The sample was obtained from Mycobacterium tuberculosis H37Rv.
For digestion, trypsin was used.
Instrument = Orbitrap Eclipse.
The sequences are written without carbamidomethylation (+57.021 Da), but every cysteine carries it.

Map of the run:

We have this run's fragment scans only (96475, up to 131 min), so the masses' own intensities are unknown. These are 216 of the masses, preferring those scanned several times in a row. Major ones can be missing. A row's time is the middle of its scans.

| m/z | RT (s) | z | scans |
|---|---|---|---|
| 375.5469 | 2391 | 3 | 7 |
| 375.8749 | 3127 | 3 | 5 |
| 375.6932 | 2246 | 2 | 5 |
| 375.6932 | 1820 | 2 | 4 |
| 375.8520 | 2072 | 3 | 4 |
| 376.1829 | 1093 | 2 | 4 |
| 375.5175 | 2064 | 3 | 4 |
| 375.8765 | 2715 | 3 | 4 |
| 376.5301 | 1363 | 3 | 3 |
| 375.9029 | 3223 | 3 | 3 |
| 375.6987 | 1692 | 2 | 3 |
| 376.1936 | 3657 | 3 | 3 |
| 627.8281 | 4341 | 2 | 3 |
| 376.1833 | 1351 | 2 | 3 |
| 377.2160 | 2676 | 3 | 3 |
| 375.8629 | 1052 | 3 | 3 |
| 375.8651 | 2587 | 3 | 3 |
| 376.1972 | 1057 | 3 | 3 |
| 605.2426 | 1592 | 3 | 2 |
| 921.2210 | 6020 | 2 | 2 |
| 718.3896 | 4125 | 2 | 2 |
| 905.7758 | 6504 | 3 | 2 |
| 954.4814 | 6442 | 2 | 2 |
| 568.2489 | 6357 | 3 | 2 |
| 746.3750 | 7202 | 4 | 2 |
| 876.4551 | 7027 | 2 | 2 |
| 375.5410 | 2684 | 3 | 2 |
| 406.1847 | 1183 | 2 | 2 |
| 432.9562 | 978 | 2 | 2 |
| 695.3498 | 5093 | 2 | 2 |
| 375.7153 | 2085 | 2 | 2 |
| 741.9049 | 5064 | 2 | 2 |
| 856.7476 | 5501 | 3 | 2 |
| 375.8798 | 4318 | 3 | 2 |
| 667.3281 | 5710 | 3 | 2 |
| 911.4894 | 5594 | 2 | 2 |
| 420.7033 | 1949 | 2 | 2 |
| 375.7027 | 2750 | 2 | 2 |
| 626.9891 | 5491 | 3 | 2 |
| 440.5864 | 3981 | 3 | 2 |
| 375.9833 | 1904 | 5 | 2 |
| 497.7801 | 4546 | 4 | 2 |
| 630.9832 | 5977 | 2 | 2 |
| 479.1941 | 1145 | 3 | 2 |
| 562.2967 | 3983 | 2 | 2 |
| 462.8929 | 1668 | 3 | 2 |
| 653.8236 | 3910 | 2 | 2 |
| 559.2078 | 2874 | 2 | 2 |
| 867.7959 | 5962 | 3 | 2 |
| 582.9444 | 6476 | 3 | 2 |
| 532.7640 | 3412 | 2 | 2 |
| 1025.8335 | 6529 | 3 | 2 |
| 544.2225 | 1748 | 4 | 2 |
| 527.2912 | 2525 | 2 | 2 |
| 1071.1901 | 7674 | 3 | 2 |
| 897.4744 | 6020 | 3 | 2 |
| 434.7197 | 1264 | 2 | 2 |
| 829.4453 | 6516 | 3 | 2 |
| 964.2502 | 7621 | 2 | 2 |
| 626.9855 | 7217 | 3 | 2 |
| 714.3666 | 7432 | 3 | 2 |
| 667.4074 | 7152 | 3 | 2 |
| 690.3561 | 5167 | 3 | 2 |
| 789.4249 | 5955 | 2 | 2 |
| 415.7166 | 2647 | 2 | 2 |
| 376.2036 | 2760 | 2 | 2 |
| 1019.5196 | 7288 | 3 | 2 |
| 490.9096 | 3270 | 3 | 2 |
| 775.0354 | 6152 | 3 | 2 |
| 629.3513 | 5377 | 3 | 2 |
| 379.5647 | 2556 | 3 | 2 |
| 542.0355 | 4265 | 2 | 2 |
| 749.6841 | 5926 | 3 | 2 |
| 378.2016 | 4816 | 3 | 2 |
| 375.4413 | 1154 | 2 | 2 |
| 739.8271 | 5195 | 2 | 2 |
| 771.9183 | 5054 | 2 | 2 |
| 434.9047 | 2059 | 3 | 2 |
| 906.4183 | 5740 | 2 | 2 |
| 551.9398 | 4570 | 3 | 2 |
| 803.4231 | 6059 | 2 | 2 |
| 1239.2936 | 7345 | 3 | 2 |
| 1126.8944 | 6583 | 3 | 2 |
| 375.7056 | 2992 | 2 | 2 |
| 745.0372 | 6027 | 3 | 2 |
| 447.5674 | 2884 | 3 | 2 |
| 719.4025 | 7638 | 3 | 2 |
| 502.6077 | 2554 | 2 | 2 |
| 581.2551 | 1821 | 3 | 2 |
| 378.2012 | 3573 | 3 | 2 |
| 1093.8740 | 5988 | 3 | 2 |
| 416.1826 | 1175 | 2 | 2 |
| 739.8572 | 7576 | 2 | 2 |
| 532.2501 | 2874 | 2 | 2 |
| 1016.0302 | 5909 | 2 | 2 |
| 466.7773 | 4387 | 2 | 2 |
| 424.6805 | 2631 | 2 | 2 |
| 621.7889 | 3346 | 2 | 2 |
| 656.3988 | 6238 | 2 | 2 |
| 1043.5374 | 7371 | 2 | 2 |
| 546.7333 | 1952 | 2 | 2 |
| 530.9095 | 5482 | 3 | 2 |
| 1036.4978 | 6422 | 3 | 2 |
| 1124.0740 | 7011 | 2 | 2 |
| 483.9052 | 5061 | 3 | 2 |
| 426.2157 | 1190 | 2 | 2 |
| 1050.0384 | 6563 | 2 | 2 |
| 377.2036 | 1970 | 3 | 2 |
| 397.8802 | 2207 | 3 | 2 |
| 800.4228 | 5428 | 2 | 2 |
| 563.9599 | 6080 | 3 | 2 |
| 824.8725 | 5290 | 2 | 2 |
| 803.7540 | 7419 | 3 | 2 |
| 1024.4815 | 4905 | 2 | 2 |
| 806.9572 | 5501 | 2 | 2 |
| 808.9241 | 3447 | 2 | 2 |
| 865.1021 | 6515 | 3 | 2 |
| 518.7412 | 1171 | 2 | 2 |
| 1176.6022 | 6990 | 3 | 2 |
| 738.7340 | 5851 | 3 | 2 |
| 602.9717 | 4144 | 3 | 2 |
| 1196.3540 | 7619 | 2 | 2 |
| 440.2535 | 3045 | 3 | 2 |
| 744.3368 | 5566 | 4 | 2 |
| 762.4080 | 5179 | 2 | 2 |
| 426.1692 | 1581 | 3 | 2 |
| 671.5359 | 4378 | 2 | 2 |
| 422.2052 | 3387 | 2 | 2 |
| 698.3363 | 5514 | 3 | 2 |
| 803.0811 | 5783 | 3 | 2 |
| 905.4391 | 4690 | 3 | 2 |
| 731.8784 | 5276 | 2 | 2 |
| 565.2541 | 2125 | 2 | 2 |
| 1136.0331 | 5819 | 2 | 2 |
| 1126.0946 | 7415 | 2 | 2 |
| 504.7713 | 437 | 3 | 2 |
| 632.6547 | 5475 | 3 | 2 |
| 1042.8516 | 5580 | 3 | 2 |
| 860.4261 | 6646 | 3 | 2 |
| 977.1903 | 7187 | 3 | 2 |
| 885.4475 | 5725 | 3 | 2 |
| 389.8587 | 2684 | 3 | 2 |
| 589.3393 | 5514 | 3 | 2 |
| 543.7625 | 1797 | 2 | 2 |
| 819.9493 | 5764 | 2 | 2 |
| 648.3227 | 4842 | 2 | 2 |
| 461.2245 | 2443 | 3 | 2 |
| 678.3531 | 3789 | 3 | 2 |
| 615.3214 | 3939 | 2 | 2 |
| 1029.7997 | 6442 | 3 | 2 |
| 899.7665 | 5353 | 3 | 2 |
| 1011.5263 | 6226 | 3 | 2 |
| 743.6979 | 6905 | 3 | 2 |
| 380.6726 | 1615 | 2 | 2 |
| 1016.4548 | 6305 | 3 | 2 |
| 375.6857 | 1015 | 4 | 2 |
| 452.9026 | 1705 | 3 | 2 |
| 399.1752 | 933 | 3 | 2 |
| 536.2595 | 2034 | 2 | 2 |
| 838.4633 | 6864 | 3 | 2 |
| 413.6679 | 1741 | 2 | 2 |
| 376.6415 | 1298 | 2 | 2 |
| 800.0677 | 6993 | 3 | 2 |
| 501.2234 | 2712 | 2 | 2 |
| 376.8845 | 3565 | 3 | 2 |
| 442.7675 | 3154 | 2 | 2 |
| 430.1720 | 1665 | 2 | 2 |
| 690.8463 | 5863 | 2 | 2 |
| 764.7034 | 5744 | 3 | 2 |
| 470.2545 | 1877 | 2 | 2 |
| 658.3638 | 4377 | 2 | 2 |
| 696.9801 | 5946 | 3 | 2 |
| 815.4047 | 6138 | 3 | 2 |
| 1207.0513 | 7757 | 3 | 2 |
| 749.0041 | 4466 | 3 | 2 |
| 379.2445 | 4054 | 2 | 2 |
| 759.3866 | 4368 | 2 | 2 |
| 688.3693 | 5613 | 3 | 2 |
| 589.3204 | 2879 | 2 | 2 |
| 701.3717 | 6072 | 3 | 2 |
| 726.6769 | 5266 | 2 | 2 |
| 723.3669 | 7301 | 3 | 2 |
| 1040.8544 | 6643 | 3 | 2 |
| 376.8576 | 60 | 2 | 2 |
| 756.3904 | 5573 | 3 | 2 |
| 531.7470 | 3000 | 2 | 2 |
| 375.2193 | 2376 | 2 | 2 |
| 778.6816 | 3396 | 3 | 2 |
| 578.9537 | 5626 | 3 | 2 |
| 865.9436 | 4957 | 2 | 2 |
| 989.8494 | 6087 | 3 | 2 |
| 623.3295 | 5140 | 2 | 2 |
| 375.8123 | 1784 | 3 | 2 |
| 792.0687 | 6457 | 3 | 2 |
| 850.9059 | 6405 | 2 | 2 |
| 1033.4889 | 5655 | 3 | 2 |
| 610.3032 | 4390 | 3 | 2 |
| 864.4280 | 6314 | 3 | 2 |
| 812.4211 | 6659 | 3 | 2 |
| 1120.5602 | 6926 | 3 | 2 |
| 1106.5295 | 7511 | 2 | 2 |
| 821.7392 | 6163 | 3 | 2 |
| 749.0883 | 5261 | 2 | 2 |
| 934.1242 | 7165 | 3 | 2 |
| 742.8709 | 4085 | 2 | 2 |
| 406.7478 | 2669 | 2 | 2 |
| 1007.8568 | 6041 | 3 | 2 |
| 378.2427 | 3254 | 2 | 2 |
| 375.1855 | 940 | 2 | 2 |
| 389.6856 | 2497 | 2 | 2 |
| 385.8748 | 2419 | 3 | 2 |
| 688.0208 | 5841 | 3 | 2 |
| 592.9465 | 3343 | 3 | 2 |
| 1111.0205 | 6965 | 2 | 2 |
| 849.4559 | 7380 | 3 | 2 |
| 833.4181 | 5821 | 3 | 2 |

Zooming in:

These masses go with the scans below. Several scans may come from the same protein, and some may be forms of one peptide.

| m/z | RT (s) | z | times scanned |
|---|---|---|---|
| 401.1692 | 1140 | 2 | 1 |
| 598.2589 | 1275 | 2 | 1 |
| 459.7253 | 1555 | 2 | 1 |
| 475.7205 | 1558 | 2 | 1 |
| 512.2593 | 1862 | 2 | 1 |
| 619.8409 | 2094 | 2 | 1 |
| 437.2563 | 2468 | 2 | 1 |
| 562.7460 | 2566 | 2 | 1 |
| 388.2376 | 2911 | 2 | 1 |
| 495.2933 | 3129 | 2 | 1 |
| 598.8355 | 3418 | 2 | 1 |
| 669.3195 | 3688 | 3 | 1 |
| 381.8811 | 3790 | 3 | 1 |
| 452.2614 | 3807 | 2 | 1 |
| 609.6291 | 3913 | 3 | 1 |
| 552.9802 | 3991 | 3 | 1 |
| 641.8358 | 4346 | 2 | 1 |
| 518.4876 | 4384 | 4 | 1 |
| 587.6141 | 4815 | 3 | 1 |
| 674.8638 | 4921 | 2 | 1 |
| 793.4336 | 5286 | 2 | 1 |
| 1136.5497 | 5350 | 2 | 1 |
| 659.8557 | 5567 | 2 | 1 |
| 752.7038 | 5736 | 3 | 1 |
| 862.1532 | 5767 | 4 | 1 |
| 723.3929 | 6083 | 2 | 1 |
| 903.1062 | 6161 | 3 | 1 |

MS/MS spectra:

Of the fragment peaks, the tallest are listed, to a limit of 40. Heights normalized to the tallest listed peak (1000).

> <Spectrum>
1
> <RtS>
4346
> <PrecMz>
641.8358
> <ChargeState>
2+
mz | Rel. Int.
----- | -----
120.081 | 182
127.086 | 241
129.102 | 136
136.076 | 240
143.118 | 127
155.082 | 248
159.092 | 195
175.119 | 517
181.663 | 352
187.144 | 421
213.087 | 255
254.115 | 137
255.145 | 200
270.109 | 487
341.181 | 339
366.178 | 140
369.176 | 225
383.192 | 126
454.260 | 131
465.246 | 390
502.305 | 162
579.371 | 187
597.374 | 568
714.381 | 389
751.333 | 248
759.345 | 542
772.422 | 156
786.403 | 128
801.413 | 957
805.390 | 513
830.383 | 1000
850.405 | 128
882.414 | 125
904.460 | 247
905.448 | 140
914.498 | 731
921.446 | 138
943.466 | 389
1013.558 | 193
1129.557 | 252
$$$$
Best match: GPDVISPDVIDR
ID confidence: very high
Other candidates: nothing close
Protein: Uncharacterized protein Rv2197c (Rv2197c, P9WLI9)
Peaks accounted for:
127.086	a2
155.082	b2
175.119	y1
270.109	b3
341.181	a4
369.176	b4
502.305	y4
714.381	y6
801.413	y7
914.498	y8
1013.558	y9
Probable co-eluting peptide: HVEVPDQVVAVGDDAM[+15.9949]VK (3+), giving b3 366.178, b4 465.246, y7 751.333, b7 805.390, b8 904.460

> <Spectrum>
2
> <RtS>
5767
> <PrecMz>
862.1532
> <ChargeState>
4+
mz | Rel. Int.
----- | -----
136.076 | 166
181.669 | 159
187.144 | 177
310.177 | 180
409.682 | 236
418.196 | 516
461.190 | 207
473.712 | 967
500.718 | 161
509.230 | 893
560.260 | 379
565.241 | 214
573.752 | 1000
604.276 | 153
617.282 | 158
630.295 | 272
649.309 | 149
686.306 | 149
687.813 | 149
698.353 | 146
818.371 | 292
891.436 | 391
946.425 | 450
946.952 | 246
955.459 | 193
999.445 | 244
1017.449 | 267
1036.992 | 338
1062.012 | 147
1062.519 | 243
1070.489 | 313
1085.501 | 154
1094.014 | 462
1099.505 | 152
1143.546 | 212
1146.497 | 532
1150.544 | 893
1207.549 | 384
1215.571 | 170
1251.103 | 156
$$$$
Best match: GHHEVGSGGQAEINYQFNSLLHAADDM[+15.9949]QLYK
ID confidence: very high
Other candidates: nothing close
Protein: Glutamine synthetase (glnA1, P9WN39)
Peaks accounted for:
136.076	imm Y
310.177	y2
409.682	b9++
461.190	b4
473.712	b10++
500.718	b11-NH3++
509.230	b11++
560.260	b5
565.241	b12-NH3++
573.752	b12++
604.276	y10++
617.282	b6
630.295	b13++
686.306	b7-H2O
698.353	y5
891.436	y15++
946.425	b10
946.952	y16-NH3++
955.459	y16++
999.445	y8
1017.449	b11
1036.992	y17++
1062.012	y18-CH4SO++
1062.519	y18-CH4SO++ iso1
1070.489	y9
1085.501	y18-NH3++
1094.014	y18++
1143.546	y10-CH4SO
1146.497	b12
1150.544	y19++
1207.549	y10
1215.571	b23-NH3++
1251.103	b24-NH3++

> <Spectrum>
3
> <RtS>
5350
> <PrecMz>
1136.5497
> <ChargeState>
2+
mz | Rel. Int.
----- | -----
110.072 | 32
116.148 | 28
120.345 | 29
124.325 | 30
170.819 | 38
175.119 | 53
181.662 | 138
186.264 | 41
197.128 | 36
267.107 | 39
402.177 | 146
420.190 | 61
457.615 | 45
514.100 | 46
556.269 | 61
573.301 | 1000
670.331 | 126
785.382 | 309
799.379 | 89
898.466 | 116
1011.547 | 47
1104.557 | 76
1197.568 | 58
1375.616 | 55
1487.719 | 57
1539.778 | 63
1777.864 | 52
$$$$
Best match: GFQSIHESDM[+15.9949]LLLPDPETAR
ID confidence: high
Other candidates: nothing close
Protein: Glutamine synthetase (glnA1, P9WN39)
Peaks accounted for:
110.072	imm H
175.119	y1
267.107	int HE
402.177	b4-H2O
420.190	b4
556.269	y5-NH3
573.301	y5
670.331	b6
785.382	y7
799.379	b7
898.466	y8
1011.547	y9
1104.557	precursor-CH4SO++
1487.719	b13

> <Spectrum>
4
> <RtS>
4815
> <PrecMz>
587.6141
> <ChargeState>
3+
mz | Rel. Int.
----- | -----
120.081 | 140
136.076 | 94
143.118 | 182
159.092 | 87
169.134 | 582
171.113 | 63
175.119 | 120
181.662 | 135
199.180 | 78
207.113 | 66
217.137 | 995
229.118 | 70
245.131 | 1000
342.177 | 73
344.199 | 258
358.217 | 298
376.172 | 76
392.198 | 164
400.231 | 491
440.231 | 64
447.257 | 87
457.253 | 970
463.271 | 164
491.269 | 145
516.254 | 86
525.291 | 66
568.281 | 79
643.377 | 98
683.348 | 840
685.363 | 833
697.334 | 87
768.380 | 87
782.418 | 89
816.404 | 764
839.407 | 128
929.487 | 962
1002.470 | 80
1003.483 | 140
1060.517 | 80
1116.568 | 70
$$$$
Best match: unknown
Some peaks fit a peptide that may have been co-isolated: AVDDGWLYAAGDVNHR (3+), giving b2 171.113, y1 175.119, y4 525.291, y6 697.334, y7 768.380, y8 839.407, y9 1002.470

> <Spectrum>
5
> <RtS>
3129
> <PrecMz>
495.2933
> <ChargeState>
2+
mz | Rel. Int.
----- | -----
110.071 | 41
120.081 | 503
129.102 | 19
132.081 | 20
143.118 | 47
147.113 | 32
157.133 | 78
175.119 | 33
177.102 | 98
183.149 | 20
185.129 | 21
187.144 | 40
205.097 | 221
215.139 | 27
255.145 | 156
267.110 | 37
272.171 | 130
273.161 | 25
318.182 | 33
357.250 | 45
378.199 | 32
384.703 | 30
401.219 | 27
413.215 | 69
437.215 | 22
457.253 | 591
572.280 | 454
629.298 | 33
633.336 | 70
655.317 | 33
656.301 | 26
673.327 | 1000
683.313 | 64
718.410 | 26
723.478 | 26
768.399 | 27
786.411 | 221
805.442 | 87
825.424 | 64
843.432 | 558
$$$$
Best match: HELGPVPIK
ID confidence: high
Other candidates: nothing close
Protein: ESX conserved component EccC2. ESX-2 type VII secretion system protein. Possible membrane protein (eccC2, O05450)
Peaks accounted for:
110.071	imm H
129.102	y1-H2O
147.113	y1
267.110	b2
357.250	y3
437.215	b4
633.336	b6
723.478	y7
Probable co-eluting peptide: FGLTDGQPR (2+), giving y1 175.119, b2 205.097, y2 272.171, b3 318.182, y4 457.253, y5 572.280, y6 673.327, y7 786.411, y8 843.432

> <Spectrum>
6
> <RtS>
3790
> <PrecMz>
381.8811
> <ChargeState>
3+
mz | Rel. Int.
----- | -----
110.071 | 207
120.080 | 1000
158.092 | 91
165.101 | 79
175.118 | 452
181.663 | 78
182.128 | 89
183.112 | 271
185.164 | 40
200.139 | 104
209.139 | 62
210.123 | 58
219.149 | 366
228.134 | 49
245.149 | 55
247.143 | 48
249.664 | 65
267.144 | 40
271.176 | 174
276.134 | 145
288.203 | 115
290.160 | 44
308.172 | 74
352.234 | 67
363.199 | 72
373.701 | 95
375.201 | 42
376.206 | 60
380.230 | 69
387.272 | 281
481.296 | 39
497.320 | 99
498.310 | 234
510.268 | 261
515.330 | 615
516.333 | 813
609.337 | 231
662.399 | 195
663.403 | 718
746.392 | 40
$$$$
Best match: QVGLHVFSTR
ID confidence: very high
Other candidates: nothing close
Protein: ESX conserved component EccC2. ESX-2 type VII secretion system protein. Possible membrane protein (eccC2, O05450)
Peaks accounted for:
110.071	imm H
120.080	imm F
158.092	y1-NH3
175.118	y1
200.139	a2
210.123	b2-H2O
228.134	b2
267.144	b3-H2O
308.172	int GLH
363.199	y3
373.701	y6++
376.206	precursor-NH3+++
380.230	b4-H2O
510.268	y4
609.337	y5
746.392	y6

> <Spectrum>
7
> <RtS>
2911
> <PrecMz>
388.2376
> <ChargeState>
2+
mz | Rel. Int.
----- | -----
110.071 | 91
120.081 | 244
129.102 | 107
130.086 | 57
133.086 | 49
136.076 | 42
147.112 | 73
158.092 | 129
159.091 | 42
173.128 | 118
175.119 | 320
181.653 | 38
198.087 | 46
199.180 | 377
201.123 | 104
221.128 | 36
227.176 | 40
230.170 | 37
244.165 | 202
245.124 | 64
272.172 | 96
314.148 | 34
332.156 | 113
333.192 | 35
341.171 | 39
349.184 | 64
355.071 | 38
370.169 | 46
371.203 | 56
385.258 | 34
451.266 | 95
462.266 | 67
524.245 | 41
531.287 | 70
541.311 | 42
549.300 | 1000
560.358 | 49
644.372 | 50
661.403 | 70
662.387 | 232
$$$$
Best match: IISLSSR
ID confidence: very high
Other candidates: nothing close
Protein: ESX conserved component EccC2. ESX-2 type VII secretion system protein. Possible membrane protein (eccC2, O05450)
Peaks accounted for:
158.092	y1-NH3
173.128	int IS-CO
175.119	y1
199.180	a2
201.123	int IS
227.176	b2
245.124	y2-NH3
332.156	y3-NH3
349.184	y3
462.266	y4
531.287	y5-H2O
549.300	y5
644.372	y6-H2O
662.387	y6

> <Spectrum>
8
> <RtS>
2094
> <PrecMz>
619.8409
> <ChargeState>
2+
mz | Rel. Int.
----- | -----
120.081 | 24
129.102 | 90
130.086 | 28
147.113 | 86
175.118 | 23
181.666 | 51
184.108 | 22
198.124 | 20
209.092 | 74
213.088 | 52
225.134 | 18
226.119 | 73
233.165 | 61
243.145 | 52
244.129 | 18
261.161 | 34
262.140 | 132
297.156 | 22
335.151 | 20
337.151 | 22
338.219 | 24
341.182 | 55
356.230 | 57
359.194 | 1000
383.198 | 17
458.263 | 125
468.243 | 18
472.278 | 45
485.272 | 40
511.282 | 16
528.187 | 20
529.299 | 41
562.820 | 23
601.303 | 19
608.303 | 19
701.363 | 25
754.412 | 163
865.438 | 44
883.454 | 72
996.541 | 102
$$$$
Best match: NKIEPQAPVDK
ID confidence: very high
Other candidates: nothing close
Protein: Glutamine synthetase (glnA1, P9WN39)
Peaks accounted for:
129.102	y1-H2O
130.086	y1-NH3
147.113	y1
225.134	b2-H2O
226.119	b2-NH3
243.145	b2
244.129	y2-H2O
262.140	y2
297.156	int PQA
338.219	b3-H2O
356.230	b3
458.263	y4
468.243	b4-NH3
485.272	b4
529.299	y5
562.820	y10++
608.303	int PQAPVD
754.412	y7
865.438	y8-H2O
883.454	y8
996.541	y9

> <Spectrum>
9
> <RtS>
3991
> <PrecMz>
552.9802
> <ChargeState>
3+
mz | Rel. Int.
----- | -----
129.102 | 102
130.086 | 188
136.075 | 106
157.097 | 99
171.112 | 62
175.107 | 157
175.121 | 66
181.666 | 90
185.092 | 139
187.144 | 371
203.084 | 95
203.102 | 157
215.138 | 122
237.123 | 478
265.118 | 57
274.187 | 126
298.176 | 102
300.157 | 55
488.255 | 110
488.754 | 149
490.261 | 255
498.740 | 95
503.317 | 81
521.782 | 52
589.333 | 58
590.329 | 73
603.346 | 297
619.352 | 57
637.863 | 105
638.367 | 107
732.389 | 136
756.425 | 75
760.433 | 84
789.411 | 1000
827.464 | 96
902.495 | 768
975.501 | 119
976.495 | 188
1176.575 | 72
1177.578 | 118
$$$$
Best match: VAPNPPIALPEREPR at M+1
ID confidence: moderate
Other candidates: nothing close
Protein: ESX conserved component EccC2. ESX-2 type VII secretion system protein. Possible membrane protein (eccC2, O05450), if the peptide is right
Peaks accounted for:
171.112	b2
175.121	y1
589.333	y10++
619.352	b12-H2O++
637.863	y11++
638.367	y11++ iso1
760.433	b8

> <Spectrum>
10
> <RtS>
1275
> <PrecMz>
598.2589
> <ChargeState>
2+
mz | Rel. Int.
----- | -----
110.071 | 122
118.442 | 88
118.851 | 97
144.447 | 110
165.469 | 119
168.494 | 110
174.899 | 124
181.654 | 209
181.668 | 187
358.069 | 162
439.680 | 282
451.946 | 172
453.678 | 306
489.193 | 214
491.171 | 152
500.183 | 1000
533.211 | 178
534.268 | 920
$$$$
Best match: [+42.0106]-MEGMLSTDNR
ID confidence: very low
Other candidates: nothing close
Protein: Dioxygenase (antA, A0A0T7LCD3), if the peptide is right
Peaks accounted for:
491.171	b4

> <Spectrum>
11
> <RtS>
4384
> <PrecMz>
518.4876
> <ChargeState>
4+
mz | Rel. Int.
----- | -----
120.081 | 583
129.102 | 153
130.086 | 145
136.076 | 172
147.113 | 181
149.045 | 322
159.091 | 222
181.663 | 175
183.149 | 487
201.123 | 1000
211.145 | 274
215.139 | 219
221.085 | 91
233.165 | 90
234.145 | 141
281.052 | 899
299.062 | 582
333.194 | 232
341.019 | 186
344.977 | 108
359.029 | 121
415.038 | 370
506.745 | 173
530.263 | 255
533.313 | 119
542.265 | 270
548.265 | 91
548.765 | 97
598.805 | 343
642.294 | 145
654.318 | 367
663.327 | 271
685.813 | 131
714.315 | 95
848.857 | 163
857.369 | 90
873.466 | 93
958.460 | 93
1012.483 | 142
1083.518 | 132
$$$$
Best match: PLFGDNGSGMHCHQSLWK
ID confidence: very high
Other candidates: nothing close
Protein: Glutamine synthetase (glnA1, P9WN39)
Peaks accounted for:
120.081	imm F
129.102	y1-H2O
130.086	y1-NH3
147.113	y1
159.091	imm W
183.149	a2
211.145	b2
333.194	y2
530.263	b5
533.313	y4
548.265	y8++
548.765	y8++ iso1
642.294	y10++
685.813	y11++
714.315	y12++
848.857	y15-NH3++
857.369	y15++
958.460	y7

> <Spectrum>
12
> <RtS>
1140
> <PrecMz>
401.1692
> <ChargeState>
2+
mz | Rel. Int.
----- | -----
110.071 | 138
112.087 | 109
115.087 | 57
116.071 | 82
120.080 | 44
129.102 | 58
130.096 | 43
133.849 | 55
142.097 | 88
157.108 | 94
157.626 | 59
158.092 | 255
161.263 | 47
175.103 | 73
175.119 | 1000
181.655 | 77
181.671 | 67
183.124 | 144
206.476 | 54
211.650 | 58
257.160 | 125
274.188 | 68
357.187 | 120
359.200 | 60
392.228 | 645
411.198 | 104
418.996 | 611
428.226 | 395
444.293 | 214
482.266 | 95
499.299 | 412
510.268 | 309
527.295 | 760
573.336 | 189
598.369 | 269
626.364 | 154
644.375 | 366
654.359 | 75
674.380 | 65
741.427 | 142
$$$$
Best match: not identified

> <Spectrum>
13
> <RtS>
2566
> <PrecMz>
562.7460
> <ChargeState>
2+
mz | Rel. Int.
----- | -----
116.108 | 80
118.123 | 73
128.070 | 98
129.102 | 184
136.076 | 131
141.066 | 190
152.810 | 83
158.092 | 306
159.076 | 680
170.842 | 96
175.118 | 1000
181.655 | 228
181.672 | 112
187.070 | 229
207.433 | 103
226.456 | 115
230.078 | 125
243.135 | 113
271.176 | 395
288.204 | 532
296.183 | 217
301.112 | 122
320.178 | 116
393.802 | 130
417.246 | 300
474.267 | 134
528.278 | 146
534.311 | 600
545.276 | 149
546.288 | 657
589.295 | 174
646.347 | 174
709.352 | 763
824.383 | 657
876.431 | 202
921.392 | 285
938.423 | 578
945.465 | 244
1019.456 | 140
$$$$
Best match: DANDYEEIR
ID confidence: very high
Other candidates: nothing close
Protein: ESX conserved component EccC2. ESX-2 type VII secretion system protein. Possible membrane protein (eccC2, O05450)
Peaks accounted for:
136.076	imm Y
158.092	y1-NH3
159.076	a2
175.118	y1
187.070	b2
230.078	int ND
243.135	int EI
271.176	y2-NH3
288.204	y2
301.112	b3
417.246	y3
528.278	y4-H2O
546.288	y4
709.352	y5
824.383	y6
921.392	y7-NH3
938.423	y7

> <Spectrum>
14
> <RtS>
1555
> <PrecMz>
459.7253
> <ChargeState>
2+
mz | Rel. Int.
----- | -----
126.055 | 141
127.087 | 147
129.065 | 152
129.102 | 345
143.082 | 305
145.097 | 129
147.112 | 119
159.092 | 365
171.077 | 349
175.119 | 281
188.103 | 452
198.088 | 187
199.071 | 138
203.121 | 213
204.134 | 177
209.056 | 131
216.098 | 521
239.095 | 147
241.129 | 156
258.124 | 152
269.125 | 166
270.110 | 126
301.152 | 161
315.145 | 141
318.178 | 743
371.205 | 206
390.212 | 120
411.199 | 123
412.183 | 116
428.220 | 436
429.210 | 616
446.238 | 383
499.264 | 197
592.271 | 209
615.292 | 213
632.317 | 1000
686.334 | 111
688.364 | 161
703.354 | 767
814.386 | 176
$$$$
Best match: NTAWQNGK
ID confidence: very high
Other candidates: nothing close
Protein: Glutamine synthetase (glnA1, P9WN39)
Peaks accounted for:
129.102	y1-H2O
147.112	y1
159.092	imm W
188.103	a2
198.088	b2-H2O
199.071	b2-NH3
204.134	y2
216.098	b2
258.124	int AW
269.125	b3-H2O
270.110	b3-NH3
301.152	y3-NH3
315.145	int WQ
318.178	y3
429.210	y4-NH3
446.238	y4
615.292	y5-NH3
632.317	y5
686.334	y6-NH3
703.354	y6

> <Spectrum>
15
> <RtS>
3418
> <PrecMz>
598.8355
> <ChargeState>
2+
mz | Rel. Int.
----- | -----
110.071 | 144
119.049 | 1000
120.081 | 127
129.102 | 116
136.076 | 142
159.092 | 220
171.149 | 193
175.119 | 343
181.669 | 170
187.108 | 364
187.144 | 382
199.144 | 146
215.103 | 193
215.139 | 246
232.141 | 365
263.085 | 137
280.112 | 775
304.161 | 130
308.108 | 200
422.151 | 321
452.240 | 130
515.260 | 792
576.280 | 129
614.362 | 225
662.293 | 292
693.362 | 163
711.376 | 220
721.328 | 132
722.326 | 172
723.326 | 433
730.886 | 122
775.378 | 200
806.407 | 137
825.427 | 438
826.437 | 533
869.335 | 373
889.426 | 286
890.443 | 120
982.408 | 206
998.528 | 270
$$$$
Best match: VVTAPDGTALPR
ID confidence: high
Other candidates: nothing close
Protein: Precorrin-6A reductase (cobK, P9WP89)
Peaks accounted for:
171.149	a2
175.119	y1
199.144	b2
614.362	y6
711.376	y7-H2O
826.437	y8
998.528	y10

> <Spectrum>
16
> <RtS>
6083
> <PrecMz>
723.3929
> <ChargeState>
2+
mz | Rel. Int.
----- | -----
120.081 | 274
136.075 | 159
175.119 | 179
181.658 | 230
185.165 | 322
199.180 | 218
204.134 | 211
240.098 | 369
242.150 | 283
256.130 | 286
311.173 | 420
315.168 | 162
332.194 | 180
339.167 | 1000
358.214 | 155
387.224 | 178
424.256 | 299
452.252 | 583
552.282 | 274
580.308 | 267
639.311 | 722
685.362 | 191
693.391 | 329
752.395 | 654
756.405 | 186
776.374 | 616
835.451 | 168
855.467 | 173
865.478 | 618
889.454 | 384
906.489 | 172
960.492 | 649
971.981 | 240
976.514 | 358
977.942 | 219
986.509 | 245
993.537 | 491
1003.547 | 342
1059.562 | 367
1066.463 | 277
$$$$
Best match: TTALVAIGEAVMNR
ID confidence: high
Other candidates: nothing close
Protein: ESX conserved component EccC2. ESX-2 type VII secretion system protein. Possible membrane protein (eccC2, O05450)
Peaks accounted for:
175.119	y1
256.130	b3-H2O
387.224	b4
776.374	y7
889.454	y8
960.492	y9
1059.562	y10

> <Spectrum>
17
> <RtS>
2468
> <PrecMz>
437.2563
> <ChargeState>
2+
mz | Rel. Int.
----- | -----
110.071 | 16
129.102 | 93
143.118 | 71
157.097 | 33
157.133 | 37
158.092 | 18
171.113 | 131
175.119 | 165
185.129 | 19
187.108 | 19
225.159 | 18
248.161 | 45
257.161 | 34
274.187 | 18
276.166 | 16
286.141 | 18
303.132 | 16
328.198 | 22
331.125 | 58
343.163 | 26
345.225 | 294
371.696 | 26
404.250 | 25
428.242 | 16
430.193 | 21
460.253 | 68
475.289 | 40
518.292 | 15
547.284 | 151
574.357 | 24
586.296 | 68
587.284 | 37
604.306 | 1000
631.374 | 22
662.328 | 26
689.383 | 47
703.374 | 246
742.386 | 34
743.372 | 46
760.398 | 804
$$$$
Best match: IADVAGVTK
ID confidence: high
Other candidates: nothing close
Protein: ESX conserved component EccC2. ESX-2 type VII secretion system protein. Possible membrane protein (eccC2, O05450)
Peaks accounted for:
129.102	y1-H2O
157.133	a2
185.129	b2
248.161	y2
404.250	y4
475.289	y5
574.357	y6
689.383	y7
Probable co-eluting peptide: LGVGSDAVR (2+), giving b2 171.113, y1 175.119, y2 274.187, y3 345.225, y4 460.253, y5 547.284, y6 604.306, y7 703.374, y8 760.398

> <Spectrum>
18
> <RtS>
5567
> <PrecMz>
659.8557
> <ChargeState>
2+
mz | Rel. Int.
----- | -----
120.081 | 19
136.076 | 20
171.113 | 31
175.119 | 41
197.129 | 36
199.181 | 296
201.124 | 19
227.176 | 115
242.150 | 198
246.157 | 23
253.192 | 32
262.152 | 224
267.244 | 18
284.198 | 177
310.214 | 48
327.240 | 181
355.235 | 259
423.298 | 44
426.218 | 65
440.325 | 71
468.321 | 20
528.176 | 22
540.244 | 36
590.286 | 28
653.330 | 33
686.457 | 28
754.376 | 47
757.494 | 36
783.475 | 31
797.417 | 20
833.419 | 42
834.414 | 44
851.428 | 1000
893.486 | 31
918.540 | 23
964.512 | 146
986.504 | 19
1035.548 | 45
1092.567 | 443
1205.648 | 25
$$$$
Best match: ILSTMDALIDAR
ID confidence: high
Other candidates: nothing close
Protein: ESX conserved component EccC2. ESX-2 type VII secretion system protein. Possible membrane protein (eccC2, O05450)
Peaks accounted for:
175.119	y1
199.181	a2
227.176	b2
246.157	y2
Probable co-eluting peptide: LLGALPTLYDSR (2+), giving y2 262.152, b3 284.198, b4 355.235, b5 468.321, y4 540.244, y5 653.330, y6 754.376, y7 851.428, y8 964.512, y9 1035.548, y10 1092.567, y11 1205.648

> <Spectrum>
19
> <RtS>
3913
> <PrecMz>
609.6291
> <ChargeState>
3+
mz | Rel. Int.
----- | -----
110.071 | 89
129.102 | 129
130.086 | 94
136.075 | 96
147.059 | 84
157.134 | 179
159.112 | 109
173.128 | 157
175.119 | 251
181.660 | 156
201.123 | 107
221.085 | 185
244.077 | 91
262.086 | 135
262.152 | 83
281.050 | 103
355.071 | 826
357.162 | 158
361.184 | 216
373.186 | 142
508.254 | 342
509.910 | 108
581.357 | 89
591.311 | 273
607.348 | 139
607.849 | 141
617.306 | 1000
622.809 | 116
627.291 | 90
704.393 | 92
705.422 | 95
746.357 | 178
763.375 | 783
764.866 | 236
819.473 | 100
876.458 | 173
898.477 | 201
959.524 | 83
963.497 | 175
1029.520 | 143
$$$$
Best match: LADPGESQMGHLSIESR
ID confidence: high
Other candidates: nothing close
Protein: ESX conserved component EccC2. ESX-2 type VII secretion system protein. Possible membrane protein (eccC2, O05450)
Peaks accounted for:
110.071	imm H
157.134	a2
175.119	y1
262.152	y2
373.186	y3-H2O
509.910	y14+++
591.311	y5
622.809	y11++
704.393	y6
898.477	y8
1029.520	y9

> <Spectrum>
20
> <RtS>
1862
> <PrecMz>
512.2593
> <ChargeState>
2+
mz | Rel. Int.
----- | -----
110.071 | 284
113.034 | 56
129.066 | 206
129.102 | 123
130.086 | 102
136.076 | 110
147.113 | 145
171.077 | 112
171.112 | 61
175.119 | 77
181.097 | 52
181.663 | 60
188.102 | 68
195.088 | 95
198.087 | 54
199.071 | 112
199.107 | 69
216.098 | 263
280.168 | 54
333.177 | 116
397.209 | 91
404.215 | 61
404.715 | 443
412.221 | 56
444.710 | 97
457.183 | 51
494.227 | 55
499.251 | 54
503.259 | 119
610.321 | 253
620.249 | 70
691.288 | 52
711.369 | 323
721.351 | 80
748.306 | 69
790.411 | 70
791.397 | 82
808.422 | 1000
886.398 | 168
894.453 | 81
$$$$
Best match: TNPTVNSYK
ID confidence: very high
Other candidates: nothing close
Protein: Glutamine synthetase (glnA1, P9WN39)
Peaks accounted for:
129.102	y1-H2O
130.086	y1-NH3
136.076	imm Y
147.113	y1
171.112	int PT-CO
181.097	int PT-H2O
188.102	a2
198.087	b2-H2O
199.071	b2-NH3
199.107	int PT
216.098	b2
397.209	y3
404.715	y7++
412.221	int NPTV
494.227	y4-NH3
499.251	int PTVNS
503.259	precursor-H2O++
610.321	y5
711.369	y6
790.411	y7-H2O
791.397	y7-NH3
808.422	y7

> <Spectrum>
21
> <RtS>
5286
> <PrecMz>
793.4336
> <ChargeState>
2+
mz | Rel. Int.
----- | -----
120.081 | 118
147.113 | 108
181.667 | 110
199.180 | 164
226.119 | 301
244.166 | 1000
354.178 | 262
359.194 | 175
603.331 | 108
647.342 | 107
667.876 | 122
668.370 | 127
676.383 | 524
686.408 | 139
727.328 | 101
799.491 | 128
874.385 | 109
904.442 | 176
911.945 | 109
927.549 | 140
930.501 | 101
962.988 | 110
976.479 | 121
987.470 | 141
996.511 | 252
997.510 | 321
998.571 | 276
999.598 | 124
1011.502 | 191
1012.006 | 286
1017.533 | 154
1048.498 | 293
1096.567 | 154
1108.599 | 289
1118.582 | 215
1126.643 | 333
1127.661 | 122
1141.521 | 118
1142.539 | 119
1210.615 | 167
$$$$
Best match: FSPQQAQLTLIDPK
ID confidence: very high
Other candidates: nothing close
Protein: ESX conserved component EccC2. ESX-2 type VII secretion system protein. Possible membrane protein (eccC2, O05450)
Peaks accounted for:
120.081	imm F
147.113	y1
226.119	int PQ
244.166	y2
354.178	int PQQ
359.194	y3
667.876	y12-NH3++
676.383	y12++
686.408	y6
799.491	y7
927.549	y8
1096.567	b10-H2O
1126.643	y10

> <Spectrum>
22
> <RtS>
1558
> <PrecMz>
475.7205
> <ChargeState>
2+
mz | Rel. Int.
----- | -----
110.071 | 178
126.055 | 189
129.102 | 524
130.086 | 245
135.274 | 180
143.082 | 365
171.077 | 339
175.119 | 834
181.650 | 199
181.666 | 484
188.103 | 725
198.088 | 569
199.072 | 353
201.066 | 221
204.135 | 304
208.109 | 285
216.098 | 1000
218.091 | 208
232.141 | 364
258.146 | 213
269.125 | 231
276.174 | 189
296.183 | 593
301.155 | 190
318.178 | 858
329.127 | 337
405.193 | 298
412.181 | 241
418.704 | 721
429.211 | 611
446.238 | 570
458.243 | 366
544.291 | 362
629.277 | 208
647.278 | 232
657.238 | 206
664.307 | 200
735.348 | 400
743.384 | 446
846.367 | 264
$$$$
Relative to scan 14, this peptide measures about 31.99 Da heavier. The peaks in common include that scan's b2, y2, y3 and y4. Shifted by that mass: that scan's y5 to 664.307, y6 to 735.348.
Best match: NTAW[+31.9898]QNGK
ID confidence: high
Other candidates: nothing close
Protein: Glutamine synthetase (glnA1, P9WN39)
Peaks accounted for:
129.102	y1-H2O
130.086	y1-NH3
188.103	a2
198.088	b2-H2O
199.072	b2-NH3
204.135	y2
216.098	b2
269.125	b3-H2O
301.155	y3-NH3
318.178	y3
418.704	y7++
429.211	y4-NH3
446.238	y4
647.278	y5-NH3
664.307	y5
735.348	y6

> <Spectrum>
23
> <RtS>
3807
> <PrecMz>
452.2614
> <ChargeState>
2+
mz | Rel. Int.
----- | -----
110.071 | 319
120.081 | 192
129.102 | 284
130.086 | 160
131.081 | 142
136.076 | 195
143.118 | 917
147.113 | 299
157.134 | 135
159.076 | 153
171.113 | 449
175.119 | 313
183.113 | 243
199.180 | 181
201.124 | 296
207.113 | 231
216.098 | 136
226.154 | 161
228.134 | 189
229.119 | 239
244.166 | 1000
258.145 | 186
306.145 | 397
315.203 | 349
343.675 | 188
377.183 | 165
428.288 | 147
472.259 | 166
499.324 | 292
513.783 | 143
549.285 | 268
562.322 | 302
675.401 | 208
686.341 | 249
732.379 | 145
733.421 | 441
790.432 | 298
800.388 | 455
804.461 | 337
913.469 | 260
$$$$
Best match: LDLSSLQK
ID confidence: very high
Other candidates: nothing close
Protein: ESX conserved component EccC2. ESX-2 type VII secretion system protein. Possible membrane protein (eccC2, O05450)
Peaks accounted for:
129.102	y1-H2O
130.086	y1-NH3
147.113	y1
201.124	a2
229.119	b2
258.145	y2-NH3
562.322	y5
675.401	y6
790.432	y7
Probable co-eluting peptide: TGGLLLNHCITR (3+), giving b2 159.076, y1 175.119, b3 216.098, y4 549.285, y5 686.341, y6 800.388, y7 913.469

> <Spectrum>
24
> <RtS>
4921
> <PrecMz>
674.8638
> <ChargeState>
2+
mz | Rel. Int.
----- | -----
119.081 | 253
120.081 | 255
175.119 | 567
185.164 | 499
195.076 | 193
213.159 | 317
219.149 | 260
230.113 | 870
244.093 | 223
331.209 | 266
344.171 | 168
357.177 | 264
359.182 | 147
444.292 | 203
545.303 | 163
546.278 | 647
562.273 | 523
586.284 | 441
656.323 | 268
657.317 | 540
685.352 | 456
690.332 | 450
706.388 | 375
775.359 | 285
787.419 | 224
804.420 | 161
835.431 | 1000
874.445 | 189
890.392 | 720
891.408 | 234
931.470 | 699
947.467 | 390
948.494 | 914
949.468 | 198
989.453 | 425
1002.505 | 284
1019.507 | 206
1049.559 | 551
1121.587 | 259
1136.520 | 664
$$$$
Best match: QVTDAYLAQLAR
ID confidence: low
Other candidates: M[+15.9949]LRQHRAQHR (very low)
The fragments do not clearly separate these candidates.
Protein: Ribonuclease VapC29 (vapC29, P9WF79), if the peptide is right
Peaks accounted for, taking the likeliest candidate:
175.119	y1
1121.587	y10
Probable co-eluting peptide: LVFVDDDVDVGR (2+), giving b2 213.159, y3 331.209, y5 545.303, y7 775.359, y9 989.453, y10 1136.520

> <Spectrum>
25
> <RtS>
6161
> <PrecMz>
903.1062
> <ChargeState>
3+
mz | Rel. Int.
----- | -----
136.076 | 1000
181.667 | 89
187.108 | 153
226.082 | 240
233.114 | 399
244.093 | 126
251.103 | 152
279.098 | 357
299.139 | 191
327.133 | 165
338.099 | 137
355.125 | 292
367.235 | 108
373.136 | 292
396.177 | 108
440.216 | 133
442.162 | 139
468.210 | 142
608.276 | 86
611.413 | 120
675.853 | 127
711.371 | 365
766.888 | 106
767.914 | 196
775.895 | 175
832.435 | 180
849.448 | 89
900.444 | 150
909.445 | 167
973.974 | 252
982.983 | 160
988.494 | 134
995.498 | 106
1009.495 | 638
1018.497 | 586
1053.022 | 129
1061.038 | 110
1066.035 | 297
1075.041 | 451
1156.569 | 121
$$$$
Best match: ENEIEPVNIRPHPYEFALYYDV
ID confidence: high
Other candidates: nothing close
Protein: Glutamine synthetase (glnA1, P9WN39)
Peaks accounted for:
136.076	imm Y
226.082	b2-H2O
233.114	y2
244.093	b2
251.103	int YD-CO
279.098	int YD
299.139	int YY-CO
327.133	int YY
355.125	b3-H2O
373.136	b3
396.177	y3
440.216	int LYY
442.162	int YYD
468.210	b4-H2O
608.276	int PYEFA
900.444	b15-H2O++
909.445	b15++
973.974	b16-H2O++
982.983	b16++
1009.495	b17-H2O++
1018.497	b17++
1066.035	b18-H2O++
1075.041	b18++
1156.569	b19++

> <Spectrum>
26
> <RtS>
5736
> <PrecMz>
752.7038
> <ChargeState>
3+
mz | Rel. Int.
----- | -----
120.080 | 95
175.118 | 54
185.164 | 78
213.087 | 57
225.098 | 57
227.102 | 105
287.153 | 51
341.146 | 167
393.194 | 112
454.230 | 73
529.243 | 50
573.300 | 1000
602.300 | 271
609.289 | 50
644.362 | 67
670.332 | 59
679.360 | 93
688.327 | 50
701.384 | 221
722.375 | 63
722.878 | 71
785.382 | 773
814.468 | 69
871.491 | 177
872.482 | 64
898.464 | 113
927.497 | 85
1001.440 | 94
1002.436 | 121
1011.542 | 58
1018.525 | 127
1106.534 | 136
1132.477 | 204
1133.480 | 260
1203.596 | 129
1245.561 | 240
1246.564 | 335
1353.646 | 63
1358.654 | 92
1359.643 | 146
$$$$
Compared with scan 3, this peptide measures about 16.00 Da lighter. Shared peaks include that scan's b6, y1, y5, y7, y8 and y9.
Best match: GFQSIHESDMLLLPDPETAR
ID confidence: high
Other candidates: nothing close
Protein: Glutamine synthetase (glnA1, P9WN39)
Peaks accounted for:
120.080	imm F
175.118	y1
213.087	int PD
227.102	int PE
287.153	y5++
393.194	y7++
573.300	y5
670.332	b6
688.327	y6
785.382	y7
898.464	y8
1001.440	b9
1011.542	y9
1132.477	b10
1133.480	b10 iso1
1245.561	b11
1246.564	b11 iso1
1358.654	b12
Probable co-eluting peptide: SHCIAEVEKDAIPENLPPLTADFAEDK (4+), giving b2 225.098, y5 609.289, y10 1106.534, y11 1203.596, b12 1353.646

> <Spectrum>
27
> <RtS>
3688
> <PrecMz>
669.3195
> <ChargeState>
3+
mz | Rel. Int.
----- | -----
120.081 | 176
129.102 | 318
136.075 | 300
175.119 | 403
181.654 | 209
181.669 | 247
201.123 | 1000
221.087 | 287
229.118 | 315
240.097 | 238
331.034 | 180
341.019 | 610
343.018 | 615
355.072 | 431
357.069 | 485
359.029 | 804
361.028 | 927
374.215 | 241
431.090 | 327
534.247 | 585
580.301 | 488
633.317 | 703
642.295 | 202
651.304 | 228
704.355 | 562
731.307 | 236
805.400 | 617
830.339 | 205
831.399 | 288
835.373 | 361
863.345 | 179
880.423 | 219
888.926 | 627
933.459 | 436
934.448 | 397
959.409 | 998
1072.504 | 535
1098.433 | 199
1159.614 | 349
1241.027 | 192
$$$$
Best match: DLDTNRDEIQTAVCAQR at M+1
ID confidence: very high
Other candidates: nothing close
Protein: ESX conserved component EccC2. ESX-2 type VII secretion system protein. Possible membrane protein (eccC2, O05450)
Peaks accounted for:
175.119	y1
201.123	a2
229.118	b2
374.215	y3
534.247	y4
633.317	y5
642.295	b11-H2O++
651.304	b11++
704.355	y6
805.400	y7
831.399	y14++
888.926	y15++
933.459	y8
959.409	b8
1072.504	b9

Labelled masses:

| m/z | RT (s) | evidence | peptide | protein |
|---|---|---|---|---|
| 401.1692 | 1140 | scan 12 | unassigned | - |
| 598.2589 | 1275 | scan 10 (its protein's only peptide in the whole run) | [+42.0106]-MEGMLSTDNR (only a guess) | antA, if the peptide is right (rests on one peptide) |
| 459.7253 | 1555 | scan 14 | NTAWQNGK | glnA1 |
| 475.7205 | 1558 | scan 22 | NTAW[+31.9898]QNGK | glnA1 |
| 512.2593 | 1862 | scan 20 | TNPTVNSYK | glnA1 |
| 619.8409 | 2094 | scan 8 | NKIEPQAPVDK | glnA1 |
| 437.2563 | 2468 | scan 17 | IADVAGVTK | eccC2 |
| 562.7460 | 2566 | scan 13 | DANDYEEIR | eccC2 |
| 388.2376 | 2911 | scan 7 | IISLSSR | eccC2 |
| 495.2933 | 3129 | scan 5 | HELGPVPIK | eccC2 |
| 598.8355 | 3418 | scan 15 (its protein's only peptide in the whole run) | VVTAPDGTALPR | cobK (rests on one peptide) |
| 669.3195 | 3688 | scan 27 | DLDTNRDEIQTAVCAQR at M+1 | eccC2 |
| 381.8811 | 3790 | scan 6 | QVGLHVFSTR | eccC2 |
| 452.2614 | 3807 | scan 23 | LDLSSLQK | eccC2 |
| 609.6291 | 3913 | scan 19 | LADPGESQMGHLSIESR | eccC2 |
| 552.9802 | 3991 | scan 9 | VAPNPPIALPEREPR at M+1 (uncertain) | eccC2, if the peptide is right |
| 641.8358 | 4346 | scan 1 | GPDVISPDVIDR | Rv2197c |
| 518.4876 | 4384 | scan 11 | PLFGDNGSGMHCHQSLWK | glnA1 |
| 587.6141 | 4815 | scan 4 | unassigned | - |
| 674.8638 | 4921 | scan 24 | QVTDAYLAQLAR (uncertain) | vapC29, if the peptide is right |
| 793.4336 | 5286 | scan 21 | FSPQQAQLTLIDPK | eccC2 |
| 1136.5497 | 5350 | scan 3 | GFQSIHESDM[+15.9949]LLLPDPETAR | glnA1 |
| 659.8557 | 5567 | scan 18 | ILSTMDALIDAR | eccC2 |
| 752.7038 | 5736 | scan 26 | GFQSIHESDMLLLPDPETAR | glnA1 |
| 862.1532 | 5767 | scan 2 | GHHEVGSGGQAEINYQFNSLLHAADDM[+15.9949]QLYK | glnA1 |
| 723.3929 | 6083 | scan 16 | TTALVAIGEAVMNR | eccC2 |
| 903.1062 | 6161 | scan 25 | ENEIEPVNIRPHPYEFALYYDV | glnA1 |

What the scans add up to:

- Scans 2, 3, 8, 11, 14, 20, 22, 25 and 26: 7 peptides of Glutamine synthetase (glnA1, P9WN39). These scans cover residues 60-79, 216-246, 251-258, 266-283, 320-328, 393-403 and 457-478 of its 478 residues.
- Scans 5, 6, 7, 13, 16, 17, 18, 19, 21, 23 and 27: 11 peptides of ESX conserved component EccC2. ESX-2 type VII secretion system protein. Possible membrane protein (eccC2, O05450). These scans cover residues 108-124, 611-619, 673-680, 945-956, 1015-1021, 1056-1072, 1118-1126, 1165-1173, 1191-1218 and 1315-1324 of its 1396 residues. Scan 9 may belong here too.